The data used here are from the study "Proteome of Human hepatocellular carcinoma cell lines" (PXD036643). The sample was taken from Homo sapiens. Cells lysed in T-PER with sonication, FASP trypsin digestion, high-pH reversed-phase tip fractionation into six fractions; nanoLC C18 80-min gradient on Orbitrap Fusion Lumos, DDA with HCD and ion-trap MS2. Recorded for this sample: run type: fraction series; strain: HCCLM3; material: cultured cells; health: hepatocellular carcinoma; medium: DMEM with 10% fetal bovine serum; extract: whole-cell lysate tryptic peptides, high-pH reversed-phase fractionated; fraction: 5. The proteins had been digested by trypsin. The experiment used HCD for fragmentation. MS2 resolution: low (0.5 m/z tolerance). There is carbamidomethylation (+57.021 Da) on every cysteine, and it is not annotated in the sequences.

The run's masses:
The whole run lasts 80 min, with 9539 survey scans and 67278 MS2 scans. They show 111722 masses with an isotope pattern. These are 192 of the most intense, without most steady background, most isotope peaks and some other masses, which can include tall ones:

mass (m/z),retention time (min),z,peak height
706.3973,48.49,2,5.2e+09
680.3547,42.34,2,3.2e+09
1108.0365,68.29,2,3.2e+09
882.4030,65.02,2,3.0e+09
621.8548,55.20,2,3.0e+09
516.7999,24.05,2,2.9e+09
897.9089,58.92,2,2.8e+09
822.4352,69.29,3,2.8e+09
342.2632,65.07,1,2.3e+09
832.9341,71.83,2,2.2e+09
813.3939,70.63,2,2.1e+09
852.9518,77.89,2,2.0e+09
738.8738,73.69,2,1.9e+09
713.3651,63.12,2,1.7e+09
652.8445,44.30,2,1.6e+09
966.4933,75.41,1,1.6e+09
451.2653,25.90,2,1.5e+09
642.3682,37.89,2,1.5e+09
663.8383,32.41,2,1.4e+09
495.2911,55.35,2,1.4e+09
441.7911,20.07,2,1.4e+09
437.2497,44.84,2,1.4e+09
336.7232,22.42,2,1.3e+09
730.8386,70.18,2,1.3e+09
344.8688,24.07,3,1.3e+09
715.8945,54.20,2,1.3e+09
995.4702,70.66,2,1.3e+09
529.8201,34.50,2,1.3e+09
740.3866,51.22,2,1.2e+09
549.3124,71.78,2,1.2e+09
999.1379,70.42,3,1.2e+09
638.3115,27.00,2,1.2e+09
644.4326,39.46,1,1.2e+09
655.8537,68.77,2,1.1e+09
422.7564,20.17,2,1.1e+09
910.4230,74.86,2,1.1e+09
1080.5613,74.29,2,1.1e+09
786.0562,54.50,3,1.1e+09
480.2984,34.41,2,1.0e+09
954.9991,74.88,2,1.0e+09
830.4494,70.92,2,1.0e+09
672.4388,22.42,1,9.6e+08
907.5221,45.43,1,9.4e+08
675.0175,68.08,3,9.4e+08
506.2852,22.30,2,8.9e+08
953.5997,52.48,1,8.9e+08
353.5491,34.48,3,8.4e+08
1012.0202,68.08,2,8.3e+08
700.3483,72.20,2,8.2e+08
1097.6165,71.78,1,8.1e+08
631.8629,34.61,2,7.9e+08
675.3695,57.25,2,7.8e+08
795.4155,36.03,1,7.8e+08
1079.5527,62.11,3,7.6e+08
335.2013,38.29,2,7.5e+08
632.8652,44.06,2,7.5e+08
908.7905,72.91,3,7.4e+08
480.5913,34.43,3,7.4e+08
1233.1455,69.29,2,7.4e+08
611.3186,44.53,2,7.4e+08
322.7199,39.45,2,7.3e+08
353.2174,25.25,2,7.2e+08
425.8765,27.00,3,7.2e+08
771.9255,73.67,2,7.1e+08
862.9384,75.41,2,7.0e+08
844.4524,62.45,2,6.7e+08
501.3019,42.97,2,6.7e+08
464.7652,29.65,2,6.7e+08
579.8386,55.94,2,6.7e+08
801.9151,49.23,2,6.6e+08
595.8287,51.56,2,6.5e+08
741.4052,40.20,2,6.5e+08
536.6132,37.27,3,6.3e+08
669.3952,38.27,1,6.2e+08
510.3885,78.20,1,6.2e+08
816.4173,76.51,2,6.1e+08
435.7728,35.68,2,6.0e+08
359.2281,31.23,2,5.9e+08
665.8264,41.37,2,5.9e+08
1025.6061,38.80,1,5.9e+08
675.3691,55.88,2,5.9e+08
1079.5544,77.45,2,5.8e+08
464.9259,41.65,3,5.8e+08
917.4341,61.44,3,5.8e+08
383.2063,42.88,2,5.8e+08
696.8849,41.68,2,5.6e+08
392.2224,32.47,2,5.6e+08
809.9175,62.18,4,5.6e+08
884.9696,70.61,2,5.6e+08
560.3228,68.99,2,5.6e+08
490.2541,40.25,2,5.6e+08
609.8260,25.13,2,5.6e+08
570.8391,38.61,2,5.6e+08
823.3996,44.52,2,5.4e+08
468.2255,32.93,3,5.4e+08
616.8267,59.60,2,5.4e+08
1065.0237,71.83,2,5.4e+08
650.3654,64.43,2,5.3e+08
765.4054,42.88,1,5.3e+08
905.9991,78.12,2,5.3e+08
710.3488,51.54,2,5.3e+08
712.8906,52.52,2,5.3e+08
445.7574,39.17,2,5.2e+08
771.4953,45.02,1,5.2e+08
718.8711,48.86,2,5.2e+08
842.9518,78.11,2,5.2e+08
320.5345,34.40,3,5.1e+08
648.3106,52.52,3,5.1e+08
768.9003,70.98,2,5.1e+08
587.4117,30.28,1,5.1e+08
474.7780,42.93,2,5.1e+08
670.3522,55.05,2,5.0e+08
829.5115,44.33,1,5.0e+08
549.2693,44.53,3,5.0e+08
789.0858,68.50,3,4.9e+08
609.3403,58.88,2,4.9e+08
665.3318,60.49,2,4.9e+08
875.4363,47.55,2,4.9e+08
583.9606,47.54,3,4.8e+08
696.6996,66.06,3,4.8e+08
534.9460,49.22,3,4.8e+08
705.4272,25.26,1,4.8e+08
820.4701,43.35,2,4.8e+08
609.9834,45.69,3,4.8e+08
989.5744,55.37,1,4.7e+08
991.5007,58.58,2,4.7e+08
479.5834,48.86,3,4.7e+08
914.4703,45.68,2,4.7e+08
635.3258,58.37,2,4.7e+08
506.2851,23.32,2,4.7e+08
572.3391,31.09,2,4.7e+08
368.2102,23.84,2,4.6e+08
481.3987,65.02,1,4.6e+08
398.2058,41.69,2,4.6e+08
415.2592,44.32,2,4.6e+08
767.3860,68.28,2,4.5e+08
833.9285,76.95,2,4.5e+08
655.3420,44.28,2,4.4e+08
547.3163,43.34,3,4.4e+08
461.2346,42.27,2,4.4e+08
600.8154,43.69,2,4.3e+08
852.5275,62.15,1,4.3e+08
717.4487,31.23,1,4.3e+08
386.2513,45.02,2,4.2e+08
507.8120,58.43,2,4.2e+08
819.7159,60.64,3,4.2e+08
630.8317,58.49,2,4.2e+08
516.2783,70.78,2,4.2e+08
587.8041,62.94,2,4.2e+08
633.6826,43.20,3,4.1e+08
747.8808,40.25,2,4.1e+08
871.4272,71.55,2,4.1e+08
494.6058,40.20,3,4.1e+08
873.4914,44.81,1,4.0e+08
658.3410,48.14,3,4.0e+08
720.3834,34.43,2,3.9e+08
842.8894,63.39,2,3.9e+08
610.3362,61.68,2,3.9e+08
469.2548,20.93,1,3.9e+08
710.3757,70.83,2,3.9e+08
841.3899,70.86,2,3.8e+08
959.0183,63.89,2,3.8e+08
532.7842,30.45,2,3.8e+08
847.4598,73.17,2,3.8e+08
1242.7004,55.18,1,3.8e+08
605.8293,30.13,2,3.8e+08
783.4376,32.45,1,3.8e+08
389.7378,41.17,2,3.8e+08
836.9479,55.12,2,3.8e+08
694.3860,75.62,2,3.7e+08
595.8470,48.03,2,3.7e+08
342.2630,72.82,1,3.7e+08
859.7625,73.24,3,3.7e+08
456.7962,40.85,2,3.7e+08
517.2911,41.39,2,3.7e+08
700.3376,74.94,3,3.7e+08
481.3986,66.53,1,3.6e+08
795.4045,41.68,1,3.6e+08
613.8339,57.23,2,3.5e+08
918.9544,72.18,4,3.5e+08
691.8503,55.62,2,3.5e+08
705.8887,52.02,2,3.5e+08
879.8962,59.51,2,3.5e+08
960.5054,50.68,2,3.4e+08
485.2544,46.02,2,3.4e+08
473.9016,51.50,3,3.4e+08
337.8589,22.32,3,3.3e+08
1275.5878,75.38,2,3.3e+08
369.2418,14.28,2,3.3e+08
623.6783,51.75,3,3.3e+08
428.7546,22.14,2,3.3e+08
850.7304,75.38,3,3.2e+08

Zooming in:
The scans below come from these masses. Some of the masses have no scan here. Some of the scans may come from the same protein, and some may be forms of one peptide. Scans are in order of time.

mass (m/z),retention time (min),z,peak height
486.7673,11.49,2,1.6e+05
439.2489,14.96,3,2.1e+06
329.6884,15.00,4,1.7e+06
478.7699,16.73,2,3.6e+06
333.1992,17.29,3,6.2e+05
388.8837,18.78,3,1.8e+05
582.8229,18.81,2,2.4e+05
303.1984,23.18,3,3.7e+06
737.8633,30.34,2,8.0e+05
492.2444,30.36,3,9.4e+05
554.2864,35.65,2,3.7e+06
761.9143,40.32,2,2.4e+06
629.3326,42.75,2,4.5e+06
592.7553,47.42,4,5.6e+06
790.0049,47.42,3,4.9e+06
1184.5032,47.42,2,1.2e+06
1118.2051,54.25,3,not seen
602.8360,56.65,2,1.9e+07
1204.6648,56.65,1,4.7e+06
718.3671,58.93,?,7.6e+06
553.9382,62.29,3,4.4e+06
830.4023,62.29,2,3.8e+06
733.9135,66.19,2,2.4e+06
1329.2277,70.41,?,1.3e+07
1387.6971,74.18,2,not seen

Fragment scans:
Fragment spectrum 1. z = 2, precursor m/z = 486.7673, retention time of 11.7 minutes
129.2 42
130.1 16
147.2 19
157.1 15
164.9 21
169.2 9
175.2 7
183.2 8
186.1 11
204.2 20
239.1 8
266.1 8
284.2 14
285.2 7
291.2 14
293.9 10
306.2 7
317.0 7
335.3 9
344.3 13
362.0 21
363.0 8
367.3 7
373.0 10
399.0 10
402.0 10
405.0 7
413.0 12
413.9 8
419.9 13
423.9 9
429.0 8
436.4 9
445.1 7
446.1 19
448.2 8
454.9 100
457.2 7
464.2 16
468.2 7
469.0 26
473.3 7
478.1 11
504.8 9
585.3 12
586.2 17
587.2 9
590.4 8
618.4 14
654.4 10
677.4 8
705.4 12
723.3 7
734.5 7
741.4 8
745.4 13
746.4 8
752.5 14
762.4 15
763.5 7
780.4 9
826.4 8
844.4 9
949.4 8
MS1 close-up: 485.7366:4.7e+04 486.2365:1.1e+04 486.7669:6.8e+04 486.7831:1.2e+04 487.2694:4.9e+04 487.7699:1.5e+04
Peak assignments: y1 +K (147.2) | y2 +G (204.2) | y3 +S (291.2) | b4 (464.2) | b8 (826.4) | y2-H2O (186.1) | b7-NH3 (752.5) | a1 (129.2) | a4 (436.4)
Candidate sequences: {"RPPLM[Oxidation]ASGK": 0.99}
Protein: DNA-directed RNA polymerase I subunit RPA1 (POLR1A, O95602)

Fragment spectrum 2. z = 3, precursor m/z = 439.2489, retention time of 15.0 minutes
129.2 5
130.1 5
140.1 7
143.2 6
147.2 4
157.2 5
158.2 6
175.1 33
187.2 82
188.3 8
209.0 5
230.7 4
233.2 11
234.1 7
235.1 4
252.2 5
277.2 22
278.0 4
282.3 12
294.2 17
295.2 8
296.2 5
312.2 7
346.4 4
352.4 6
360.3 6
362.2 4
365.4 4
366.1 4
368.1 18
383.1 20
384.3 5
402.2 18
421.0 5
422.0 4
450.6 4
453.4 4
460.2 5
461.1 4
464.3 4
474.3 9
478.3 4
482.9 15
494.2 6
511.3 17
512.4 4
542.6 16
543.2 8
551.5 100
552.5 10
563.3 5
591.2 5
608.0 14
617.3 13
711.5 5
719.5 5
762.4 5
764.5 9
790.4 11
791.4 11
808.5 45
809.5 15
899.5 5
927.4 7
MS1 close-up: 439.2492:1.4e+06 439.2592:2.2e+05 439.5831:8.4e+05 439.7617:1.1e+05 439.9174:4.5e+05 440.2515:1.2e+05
Peak assignments: y1 +R (175.1) | y2 +H (312.2) | y3 +A (383.1) | y4 +Q (511.3) | y6 +SI (711.5) | y7 +P (808.5) | y8++ +R (482.9) | y9++ +H (551.5) | y9+++ (368.1) | y10++ +L (608.0) | y3-NH3 (366.1) | y7-H2O (790.4) | y9-H2O++ (542.6) | a2 (187.2) | y2-H2O or b5-H2O++ (294.2) | y8-NH3++ or y8-H2O++ (474.3) | y3 isotope (384.3) | y4 isotope (512.4) | y7 isotope (809.5)
Candidate sequences: {"TLHRPSIQAHR": 0.99}
Protein: DNA-directed RNA polymerase I subunit RPA1 (POLR1A, O95602)

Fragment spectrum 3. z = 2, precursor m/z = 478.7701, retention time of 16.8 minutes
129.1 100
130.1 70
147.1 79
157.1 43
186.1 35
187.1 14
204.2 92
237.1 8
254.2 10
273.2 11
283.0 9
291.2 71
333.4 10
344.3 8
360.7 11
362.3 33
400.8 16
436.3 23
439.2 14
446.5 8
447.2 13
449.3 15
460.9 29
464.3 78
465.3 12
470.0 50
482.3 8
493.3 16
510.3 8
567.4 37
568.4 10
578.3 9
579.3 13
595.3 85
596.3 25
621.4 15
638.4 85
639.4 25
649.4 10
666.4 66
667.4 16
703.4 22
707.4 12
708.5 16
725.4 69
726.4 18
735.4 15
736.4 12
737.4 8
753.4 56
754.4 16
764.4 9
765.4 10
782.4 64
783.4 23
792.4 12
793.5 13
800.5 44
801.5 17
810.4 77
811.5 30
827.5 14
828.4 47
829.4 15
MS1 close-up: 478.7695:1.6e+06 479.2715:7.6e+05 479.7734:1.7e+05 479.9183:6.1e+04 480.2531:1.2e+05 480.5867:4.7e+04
Relative to scan 1, the neutral mass is about 15.99 Da lighter. Recurring here: that scan's b4, y1, y2 and y3. Shifted by that mass: that scan's b8 to 810.4.
Peak assignments: y1 +K (147.1) | y2 +G (204.2) | y3 +S (291.2) | y4 +A (362.3) | y5 +M (493.3) | y7 +PL (703.4) | y8 +P (800.5) | y8++ (400.8) | b2 +RP (254.2) | b4 +PL (464.3) | b5 +M (595.3) | b6 +A (666.4) | b7 +S (753.4) | b8 +G (810.4) | y2-H2O (186.1) | y4-H2O (344.3) | b2-NH3 (237.1) | b5-NH3 (578.3) | b6-NH3 (649.4) | b7-H2O (735.4) | b8-H2O (792.4) | a1 (129.1) | parent-H2O++ (470.0) | b4 isotope (465.3) | b5 isotope (596.3) | b6 isotope (667.4) | b7 isotope (754.4) | y8 isotope (801.5) | b8 isotope (811.5)
Candidate sequences: {"RPPLMASGK": 0.99}
Protein: DNA-directed RNA polymerase I subunit RPA1 (POLR1A, O95602)

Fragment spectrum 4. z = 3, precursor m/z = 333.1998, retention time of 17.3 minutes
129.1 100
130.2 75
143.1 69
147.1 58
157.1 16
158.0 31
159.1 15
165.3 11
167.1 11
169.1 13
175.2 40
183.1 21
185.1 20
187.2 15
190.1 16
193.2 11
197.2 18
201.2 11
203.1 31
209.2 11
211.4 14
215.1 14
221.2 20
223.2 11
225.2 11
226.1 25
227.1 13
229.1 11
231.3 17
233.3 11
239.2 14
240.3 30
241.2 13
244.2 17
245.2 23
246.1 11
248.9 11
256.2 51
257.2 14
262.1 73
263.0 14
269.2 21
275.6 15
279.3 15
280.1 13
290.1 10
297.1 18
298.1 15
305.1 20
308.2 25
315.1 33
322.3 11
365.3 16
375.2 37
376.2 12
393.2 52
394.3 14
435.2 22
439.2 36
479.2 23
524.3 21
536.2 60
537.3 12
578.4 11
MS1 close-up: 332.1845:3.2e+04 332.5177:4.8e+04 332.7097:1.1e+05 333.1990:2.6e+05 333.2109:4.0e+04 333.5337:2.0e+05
Peak assignments: y1 +K (147.1) | y3 +DL (375.2) | y7++ (435.2) | y1-H2O (129.1) | y3 isotope (376.2)
Candidate sequences: {"KMILHDLK": 0.75}
Protein: Adhesion G-protein coupled receptor G4 (ADGRG4, Q8IZF6), if the peptide is right

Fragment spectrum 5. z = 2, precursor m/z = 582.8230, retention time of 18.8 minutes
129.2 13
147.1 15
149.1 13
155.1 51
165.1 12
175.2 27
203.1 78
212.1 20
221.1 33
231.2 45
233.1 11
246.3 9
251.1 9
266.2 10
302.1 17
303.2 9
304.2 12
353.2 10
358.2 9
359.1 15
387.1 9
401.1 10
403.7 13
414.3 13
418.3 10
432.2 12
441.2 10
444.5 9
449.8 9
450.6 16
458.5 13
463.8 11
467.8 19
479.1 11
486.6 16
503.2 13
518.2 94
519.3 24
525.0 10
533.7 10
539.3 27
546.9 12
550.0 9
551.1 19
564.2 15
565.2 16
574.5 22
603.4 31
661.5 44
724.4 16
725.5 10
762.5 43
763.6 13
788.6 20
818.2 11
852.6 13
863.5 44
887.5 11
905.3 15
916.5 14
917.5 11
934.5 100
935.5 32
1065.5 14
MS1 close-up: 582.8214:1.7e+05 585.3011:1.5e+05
Peak assignments: y1 +R (175.2) | y5 (574.5) | y6 +S (661.5) | y7 +T (762.5) | y8 +T (863.5) | y9 +A (934.5) | y9++ (467.8) | y10 +M (1065.5) | b2 +VM (231.2) | b3 +A (302.1) | a2 (203.1) | y7 isotope (763.6) | y9 isotope (935.5)
Candidate sequences: {"VMATTSASLKR": 0.99}
Protein: CAP-Gly domain-containing linker protein 1 (CLIP1, P30622)

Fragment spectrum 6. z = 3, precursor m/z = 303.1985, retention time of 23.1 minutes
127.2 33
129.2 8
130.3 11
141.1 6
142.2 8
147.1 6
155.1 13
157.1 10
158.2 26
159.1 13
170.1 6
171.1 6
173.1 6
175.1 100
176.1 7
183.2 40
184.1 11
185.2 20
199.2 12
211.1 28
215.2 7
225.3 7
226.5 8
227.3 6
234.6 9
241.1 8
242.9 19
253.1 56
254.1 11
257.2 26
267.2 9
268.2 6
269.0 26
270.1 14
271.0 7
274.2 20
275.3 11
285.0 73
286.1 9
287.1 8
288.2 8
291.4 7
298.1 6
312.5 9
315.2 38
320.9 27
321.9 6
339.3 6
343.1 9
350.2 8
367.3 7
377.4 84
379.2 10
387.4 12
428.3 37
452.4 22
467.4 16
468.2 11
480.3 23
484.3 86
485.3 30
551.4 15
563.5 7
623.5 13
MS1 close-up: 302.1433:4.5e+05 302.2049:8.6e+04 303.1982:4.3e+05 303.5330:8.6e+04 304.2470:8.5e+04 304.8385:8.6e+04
Peak assignments: y1 +R (175.1) | y2 +V (274.2) | y3 +I (387.4) | y4 +P (484.3) | y4++ (242.9) | y5++ +R (320.9) | y6++ +I (377.4) | b2 +GP (155.1) | b7++ (367.3) | y1-H2O (157.1) | y2-NH3 (257.2) | a2 (127.2) | y4 isotope (485.3)
Candidate sequences: {"GPIRPIVR": 0.99}
Protein: Large ribosomal subunit protein eL13 (RPL13, P26373)

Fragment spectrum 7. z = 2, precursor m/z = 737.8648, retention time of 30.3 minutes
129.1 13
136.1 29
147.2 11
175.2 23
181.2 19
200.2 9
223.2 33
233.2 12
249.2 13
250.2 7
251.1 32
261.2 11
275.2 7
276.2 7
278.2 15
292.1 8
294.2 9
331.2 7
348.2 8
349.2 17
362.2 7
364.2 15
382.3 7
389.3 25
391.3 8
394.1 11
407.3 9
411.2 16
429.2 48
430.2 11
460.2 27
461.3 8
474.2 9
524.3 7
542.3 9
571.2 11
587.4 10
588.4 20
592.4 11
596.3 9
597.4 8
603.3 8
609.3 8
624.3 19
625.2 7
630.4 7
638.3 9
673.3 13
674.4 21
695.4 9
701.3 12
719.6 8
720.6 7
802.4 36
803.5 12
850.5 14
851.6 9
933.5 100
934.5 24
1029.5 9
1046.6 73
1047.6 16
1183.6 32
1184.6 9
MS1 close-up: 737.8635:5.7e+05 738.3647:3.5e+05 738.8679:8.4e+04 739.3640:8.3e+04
Peak assignments: y1 +R (175.2) | y4 +ANN (474.2) | y5 +N (588.4) | y6 +I (701.3) | y7 +T (802.4) | y8 +M (933.5) | y9 +L (1046.6) | y10 +H (1183.6) | y10++ (592.4) | b2 +YQ (292.1) | b3 +H (429.2) | b4 +L (542.3) | b5 +M (673.3) | y5-NH3 (571.2) | b2-NH3 (275.2) | b3-H2O (411.2) | b4-H2O (524.3) | b3 isotope (430.2) | y7 isotope (803.5) | y8 isotope (934.5) | y9 isotope (1047.6) | y10 isotope (1184.6)
Candidate sequences: {"YQHLMTINANNR": 0.99}
Protein: SWI/SNF-related matrix-associated actin-dependent regulator of chromatin subfamily A containing DEAD/H box 1 (SMARCAD1, Q9H4L7)

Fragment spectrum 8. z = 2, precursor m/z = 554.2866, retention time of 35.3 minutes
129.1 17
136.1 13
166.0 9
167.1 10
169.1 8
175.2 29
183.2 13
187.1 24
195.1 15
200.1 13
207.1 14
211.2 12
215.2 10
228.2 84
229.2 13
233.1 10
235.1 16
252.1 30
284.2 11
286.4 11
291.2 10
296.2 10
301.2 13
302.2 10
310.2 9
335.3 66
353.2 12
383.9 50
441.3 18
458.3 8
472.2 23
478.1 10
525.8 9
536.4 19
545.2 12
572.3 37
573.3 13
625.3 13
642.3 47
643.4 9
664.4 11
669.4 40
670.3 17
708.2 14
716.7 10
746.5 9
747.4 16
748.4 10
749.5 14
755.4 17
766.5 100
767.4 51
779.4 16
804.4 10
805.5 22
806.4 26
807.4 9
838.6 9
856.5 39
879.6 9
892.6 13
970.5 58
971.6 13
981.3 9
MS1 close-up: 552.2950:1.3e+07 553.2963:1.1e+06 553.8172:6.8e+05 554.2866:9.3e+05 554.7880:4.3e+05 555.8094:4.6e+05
Peak assignments: y1 +R (175.2) | y3 +PW (458.3) | y5 +PS (642.3) | y6 +L (755.4) | y7 +T (856.5) | y8 +N (970.5) | b2 +HN (252.1) | b3 +T (353.2) | b7 (747.4) | y3-NH3 (441.3) | y5-NH3 (625.3) | b2-NH3 (235.1) | y5 isotope (643.4) | b7 isotope (748.4) | y8 isotope (971.6)
Candidate sequences: {"HNTLPSPWR": 0.99}
Protein: Glutamine--tRNA ligase (QARS1, P47897)

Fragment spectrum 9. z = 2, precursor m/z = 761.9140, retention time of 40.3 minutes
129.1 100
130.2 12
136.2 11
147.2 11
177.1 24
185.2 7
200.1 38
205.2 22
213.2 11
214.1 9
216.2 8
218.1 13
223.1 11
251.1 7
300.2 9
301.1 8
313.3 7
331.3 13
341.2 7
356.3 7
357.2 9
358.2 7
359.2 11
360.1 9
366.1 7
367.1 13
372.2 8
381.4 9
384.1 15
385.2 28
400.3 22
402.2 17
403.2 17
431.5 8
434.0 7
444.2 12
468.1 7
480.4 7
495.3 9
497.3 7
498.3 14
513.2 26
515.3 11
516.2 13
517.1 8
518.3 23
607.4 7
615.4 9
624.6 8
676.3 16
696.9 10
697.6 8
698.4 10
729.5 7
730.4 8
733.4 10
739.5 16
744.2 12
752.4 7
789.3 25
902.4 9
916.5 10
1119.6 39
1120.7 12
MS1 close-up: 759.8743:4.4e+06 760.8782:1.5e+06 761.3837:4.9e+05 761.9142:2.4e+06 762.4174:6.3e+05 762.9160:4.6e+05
Peak assignments: y1 +K (147.2) | y2 +A (218.1) | y3 +L (331.3) | y4 +L (444.2) | y5 +Y (607.4) | y10 (1119.6) | y11++ +K (624.6) | y13++ +FA (733.4) | b2 +GF (205.2) | b9 (916.5) | y1-H2O (129.1) | y2-H2O (200.1) | y3-H2O (313.3) | a2 (177.1) | imm. Y (136.2) | y10 isotope (1120.7)
Candidate sequences: {"GFAKPGTEQYLLAK": 0.99}
Protein: Sorting nexin-9 (SNX9, Q9Y5X1)

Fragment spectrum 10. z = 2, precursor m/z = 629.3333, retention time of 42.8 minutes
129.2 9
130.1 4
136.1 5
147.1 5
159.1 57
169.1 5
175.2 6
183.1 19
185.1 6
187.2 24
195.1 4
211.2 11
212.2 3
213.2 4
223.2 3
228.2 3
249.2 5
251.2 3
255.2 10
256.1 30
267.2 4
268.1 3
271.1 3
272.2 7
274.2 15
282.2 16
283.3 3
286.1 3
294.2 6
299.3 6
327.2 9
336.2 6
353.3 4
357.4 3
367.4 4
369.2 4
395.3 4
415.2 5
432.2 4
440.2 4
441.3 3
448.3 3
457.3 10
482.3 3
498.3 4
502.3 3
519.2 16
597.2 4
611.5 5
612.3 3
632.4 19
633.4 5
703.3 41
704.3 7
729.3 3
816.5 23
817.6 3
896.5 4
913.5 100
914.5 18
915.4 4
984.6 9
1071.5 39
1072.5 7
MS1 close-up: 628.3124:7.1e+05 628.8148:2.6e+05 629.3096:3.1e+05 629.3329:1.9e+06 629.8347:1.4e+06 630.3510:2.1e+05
Peak assignments: y1 +R (175.2) | y2 +P (272.2) | y3 +C (432.2) | y4 +S (519.2) | y5 +L (632.4) | y6 +A (703.3) | y7 +L (816.5) | y8 +P (913.5) | y8++ (457.3) | y9 +A (984.6) | y10 +S (1071.5) | b2 +SV (187.2) | b3 +S (274.2) | y2-NH3 (255.2) | y3-NH3 (415.2) | y4-NH3 (502.3) | y8-NH3 (896.5) | b2-H2O (169.1) | b3-H2O (256.1) | b4-H2O (327.2) | a2 (159.1) | y5 isotope (633.4) | y6 isotope (704.3) | y7 isotope (817.6) | y8 isotope (914.5) | y10 isotope (1072.5)
Candidate sequences: {"SVSAPLALSCPR": 0.99}
Protein: LIM domain-containing protein 1 (LIMD1, Q9UGP4)

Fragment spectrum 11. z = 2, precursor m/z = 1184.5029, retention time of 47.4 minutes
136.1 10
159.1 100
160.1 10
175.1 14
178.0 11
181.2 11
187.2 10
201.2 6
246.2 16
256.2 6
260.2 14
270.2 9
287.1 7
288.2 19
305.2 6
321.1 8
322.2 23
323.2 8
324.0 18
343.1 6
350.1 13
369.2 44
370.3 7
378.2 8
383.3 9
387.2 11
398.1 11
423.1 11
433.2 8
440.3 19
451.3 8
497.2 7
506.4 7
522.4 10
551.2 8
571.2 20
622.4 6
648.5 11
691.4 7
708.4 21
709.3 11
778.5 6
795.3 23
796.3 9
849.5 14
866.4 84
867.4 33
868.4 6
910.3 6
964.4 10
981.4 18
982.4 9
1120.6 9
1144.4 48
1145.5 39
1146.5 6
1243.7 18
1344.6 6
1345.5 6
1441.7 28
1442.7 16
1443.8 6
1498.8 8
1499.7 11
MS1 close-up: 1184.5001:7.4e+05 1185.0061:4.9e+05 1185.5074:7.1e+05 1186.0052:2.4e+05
Peak assignments: y1 +R (175.1) | y2 +A (246.2) | y3 +H (383.3) | y4 +G (440.3) | y5 +M (571.2) | y6 +H (708.4) | y7 +S (795.3) | y8 +A (866.4) | y9 +D (981.4) | y10 +Y (1144.4) | y11 +V (1243.7) | y11++ (622.4) | y12 +T (1344.6) | y13 +P (1441.7) | y14 +G (1498.8) | b2 +VT (201.2) | b3 +W (387.2) | y6-NH3 (691.4) | y8-NH3 (849.5) | y9-NH3 (964.4) | b3-H2O (369.2) | imm. Y (136.1) | imm. W (159.1) | b3-H2O isotope (370.3) | y6 isotope (709.3) | y7 isotope (796.3) | y8 isotope (867.4) | y9 isotope (982.4) | y10 isotope (1145.5) | y12 isotope (1345.5) | y13 isotope (1442.7)
Candidate sequences: {"VTWYCCGPTVYDASHMGHAR": 0.99}
Protein: Cysteine--tRNA ligase, cytoplasmic (CARS1, P49589)

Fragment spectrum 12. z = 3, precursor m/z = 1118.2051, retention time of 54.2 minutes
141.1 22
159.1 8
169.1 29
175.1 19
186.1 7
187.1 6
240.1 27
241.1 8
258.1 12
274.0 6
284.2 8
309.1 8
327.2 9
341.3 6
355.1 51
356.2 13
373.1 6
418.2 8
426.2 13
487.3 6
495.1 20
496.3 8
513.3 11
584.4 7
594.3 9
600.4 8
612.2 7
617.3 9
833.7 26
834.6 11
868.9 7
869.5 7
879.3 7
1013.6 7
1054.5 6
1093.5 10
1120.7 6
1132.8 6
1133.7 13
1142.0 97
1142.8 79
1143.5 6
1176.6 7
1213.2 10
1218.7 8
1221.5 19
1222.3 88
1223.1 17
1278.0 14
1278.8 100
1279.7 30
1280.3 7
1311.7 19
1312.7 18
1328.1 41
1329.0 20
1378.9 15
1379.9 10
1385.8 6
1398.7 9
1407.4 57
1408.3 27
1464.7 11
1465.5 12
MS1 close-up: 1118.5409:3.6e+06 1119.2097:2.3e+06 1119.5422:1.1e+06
Peak assignments: y1 +R (175.1) | y4 +QLA (487.3) | y5 +L (600.4) | y12 (1311.7) | y15++ +PTR (833.7) | y16++ +A (868.9) | y20++ (1142.0) | y21++ +C (1221.5) | y22++ +L (1278.0) | y23++ +V (1328.1) | y26++ +DGT (1464.7) | b3 +GEP (284.2) | b4 +A (355.1) | b5 +A (426.2) | y3-H2O (341.3) | b2-H2O (169.1) | a2 (159.1) | a4 (327.2) | a6 (513.3) | y19++ or y30-H2O+++ (1093.5) | b4 isotope (356.2) | y12 isotope (1312.7)
Candidate sequences: {"GEPAADGTVLCPCCQAPTRPQALSTNLQLAR": 0.99}
Protein: Tripartite motif-containing protein 72 (TRIM72, Q6ZMU5)

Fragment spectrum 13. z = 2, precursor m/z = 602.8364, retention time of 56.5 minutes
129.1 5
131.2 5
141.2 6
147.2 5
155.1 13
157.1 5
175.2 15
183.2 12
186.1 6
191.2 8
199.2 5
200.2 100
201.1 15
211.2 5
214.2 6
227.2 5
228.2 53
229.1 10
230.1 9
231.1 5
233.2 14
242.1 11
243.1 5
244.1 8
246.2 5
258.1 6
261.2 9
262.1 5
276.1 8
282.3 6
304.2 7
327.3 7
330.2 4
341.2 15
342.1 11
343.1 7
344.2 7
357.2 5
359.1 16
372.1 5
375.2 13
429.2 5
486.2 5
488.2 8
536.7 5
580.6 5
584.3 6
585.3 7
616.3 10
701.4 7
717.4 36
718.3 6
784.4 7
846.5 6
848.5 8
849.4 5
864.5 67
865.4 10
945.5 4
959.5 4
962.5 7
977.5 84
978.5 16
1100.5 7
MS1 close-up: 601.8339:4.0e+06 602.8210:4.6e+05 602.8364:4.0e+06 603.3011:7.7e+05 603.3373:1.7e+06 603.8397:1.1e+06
Peak assignments: y1 +R (175.2) | y2 +A (246.2) | y5 +QEL (616.3) | y6 +T (717.4) | y7 +F (864.5) | y8 +L (977.5) | b3 +NIL (341.2) | y1-H2O (157.1) | b2-NH3 (211.2) | a2 (200.2) | b2 or y2-H2O (228.2) | y3 or y6++ (359.1) | y4 or b4 (488.2) | y6 isotope (718.3) | y7 isotope (865.4) | y8 isotope (978.5)
Candidate sequences: {"NILFTQELAR": 0.99}
Protein: Retinol dehydrogenase 11 (RDH11, Q8TC12)

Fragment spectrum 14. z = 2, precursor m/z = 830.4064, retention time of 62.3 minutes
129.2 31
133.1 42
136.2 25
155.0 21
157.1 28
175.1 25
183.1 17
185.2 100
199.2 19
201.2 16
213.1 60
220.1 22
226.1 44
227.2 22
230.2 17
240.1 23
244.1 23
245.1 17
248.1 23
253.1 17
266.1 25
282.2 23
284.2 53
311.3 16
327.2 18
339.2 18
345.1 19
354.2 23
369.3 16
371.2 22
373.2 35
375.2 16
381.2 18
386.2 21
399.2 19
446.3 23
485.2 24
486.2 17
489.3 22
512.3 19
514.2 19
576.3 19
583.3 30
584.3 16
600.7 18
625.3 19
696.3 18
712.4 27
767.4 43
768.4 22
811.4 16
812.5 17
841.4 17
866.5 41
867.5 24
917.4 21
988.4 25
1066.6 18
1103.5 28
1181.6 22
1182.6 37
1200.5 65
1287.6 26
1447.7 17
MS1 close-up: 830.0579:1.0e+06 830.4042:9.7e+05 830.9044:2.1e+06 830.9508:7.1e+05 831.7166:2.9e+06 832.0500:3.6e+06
Peak assignments: y2 +HK (284.2) | y3 +D (399.2) | y4 +L (512.3) | y5 +L (625.3) | y6 +S (712.4) | y7 +E (841.4) | y8 +F (988.4) | y9 +D (1103.5) | y10 +P (1200.5) | y10++ (600.7) | y11 +S (1287.6) | y12 +C (1447.7) | b2 +LV (213.1) | b3 +C (373.2) | y1-H2O (129.2) | y2-H2O (266.1) | y3-H2O (381.2) | a2 (185.2) | a3 (345.1)
Candidate sequences: {"LVCSPDFESLLDHK": 0.99}
Protein: DNA-directed RNA polymerase III subunit RPC4 (POLR3D, P05423)

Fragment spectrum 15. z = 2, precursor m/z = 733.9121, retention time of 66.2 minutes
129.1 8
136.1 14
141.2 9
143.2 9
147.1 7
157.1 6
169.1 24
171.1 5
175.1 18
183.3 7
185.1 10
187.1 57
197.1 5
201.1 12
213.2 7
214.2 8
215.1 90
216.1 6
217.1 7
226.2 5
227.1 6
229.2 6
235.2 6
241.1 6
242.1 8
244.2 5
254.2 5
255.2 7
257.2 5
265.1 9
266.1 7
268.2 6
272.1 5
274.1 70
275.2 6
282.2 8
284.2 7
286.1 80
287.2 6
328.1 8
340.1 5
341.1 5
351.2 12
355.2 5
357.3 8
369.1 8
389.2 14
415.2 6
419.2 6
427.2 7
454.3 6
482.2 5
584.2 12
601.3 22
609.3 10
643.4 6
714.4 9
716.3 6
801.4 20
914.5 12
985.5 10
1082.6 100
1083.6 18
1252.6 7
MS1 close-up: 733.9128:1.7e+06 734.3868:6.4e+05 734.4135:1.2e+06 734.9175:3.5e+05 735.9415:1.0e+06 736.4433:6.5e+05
Peak assignments: y1 +R (175.1) | y2 +V (274.1) | y3 +D (389.2) | y5 +PD (601.3) | y6 +L (714.4) | y7 +S (801.4) | y8 +I (914.5) | y9 +A (985.5) | y10 +P (1082.6) | y12 +AV (1252.6) | b2 +TL (215.1) | b3 +A (286.1) | b5 +VP (482.2) | y1-H2O (157.1) | y2-NH3 (257.2) | y5-NH3 (584.2) | b2-H2O (197.1) | b3-H2O (268.2) | a2 (187.1) | a4 (357.3) | a5 (454.3) | y10 isotope (1083.6)
Candidate sequences: {"TLAVPAISLPDDVR": 0.99}
Protein: DNA (cytosine-5)-methyltransferase 1 (DNMT1, P26358)

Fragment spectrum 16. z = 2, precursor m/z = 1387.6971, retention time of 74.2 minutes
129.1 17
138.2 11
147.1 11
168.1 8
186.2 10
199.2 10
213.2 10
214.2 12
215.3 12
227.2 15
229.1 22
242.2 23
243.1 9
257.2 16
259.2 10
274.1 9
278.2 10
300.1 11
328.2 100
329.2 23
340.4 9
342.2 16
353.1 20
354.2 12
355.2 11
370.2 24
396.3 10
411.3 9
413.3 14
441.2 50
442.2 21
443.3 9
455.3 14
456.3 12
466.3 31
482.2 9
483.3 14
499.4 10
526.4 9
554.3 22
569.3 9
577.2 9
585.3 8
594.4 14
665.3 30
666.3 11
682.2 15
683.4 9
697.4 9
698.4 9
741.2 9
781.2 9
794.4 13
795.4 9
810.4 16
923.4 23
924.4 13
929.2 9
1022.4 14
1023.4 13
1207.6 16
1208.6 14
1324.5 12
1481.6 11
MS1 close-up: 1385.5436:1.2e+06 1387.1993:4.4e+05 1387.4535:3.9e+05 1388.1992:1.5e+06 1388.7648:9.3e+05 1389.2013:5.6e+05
Peak assignments: y1 +K (147.1) | y2 +M (278.2) | y4 +GM (466.3) | y7 +EAQ (794.4) | y8 +E (923.4) | y9 +V (1022.4) | y11 +GK (1207.6) | b2 +ID (229.1) | b3 +V (328.2) | b4 +L (441.2) | b5 +L (554.3) | b7 +QQ (810.4) | y1-H2O (129.1) | y5-NH3 (577.2) | a3 (300.1) | a4 (413.3) | a5 (526.4) | y6 or b6-NH3 (665.3) | b4 isotope (442.2) | y7 isotope (795.4) | y8 isotope (924.4) | y11 isotope (1208.6)
Candidate sequences: {"IDVLLQQIEELGSEGKVEEAQGMMK": 0.99}
Protein: Luc7-like protein 3 (LUC7L3, O95232)

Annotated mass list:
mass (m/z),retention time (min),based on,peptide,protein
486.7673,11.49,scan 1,RPPLM[Oxidation]ASGK,POLR1A
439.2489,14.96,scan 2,TLHRPSIQAHR,POLR1A
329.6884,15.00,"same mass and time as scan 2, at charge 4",TLHRPSIQAHR,POLR1A
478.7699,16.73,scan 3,RPPLMASGK,POLR1A
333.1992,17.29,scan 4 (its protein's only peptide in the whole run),KMILHDLK (uncertain),"ADGRG4, if the peptide is right (rests on one peptide)"
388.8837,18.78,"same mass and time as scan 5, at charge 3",VMATTSASLKR,CLIP1
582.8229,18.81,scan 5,VMATTSASLKR,CLIP1
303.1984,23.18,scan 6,GPIRPIVR,RPL13
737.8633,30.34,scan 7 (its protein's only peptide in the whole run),YQHLMTINANNR,SMARCAD1 (rests on one peptide)
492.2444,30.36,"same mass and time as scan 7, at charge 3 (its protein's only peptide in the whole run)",YQHLMTINANNR,SMARCAD1 (rests on one peptide)
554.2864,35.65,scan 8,HNTLPSPWR,QARS1
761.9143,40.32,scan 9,GFAKPGTEQYLLAK,SNX9
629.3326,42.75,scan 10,SVSAPLALSCPR,LIMD1
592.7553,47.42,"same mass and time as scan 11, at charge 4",VTWYCCGPTVYDASHMGHAR,CARS1
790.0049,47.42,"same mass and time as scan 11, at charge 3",VTWYCCGPTVYDASHMGHAR,CARS1
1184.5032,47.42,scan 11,VTWYCCGPTVYDASHMGHAR,CARS1
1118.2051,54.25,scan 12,GEPAADGTVLCPCCQAPTRPQALSTNLQLAR,TRIM72
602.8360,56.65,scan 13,NILFTQELAR,RDH11
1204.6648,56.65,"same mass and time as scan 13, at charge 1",NILFTQELAR,RDH11
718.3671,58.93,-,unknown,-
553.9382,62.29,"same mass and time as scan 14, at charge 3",LVCSPDFESLLDHK,POLR3D
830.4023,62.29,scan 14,LVCSPDFESLLDHK,POLR3D
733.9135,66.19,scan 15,TLAVPAISLPDDVR,DNMT1
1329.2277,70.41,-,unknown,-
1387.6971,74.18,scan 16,IDVLLQQIEELGSEGKVEEAQGMMK,LUC7L3

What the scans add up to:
- Scans 1, 2 and 3: 2 peptides of DNA-directed RNA polymerase I subunit RPA1 (POLR1A, O95602). These scans cover residues 555-565 and 925-933 of its 1720 residues.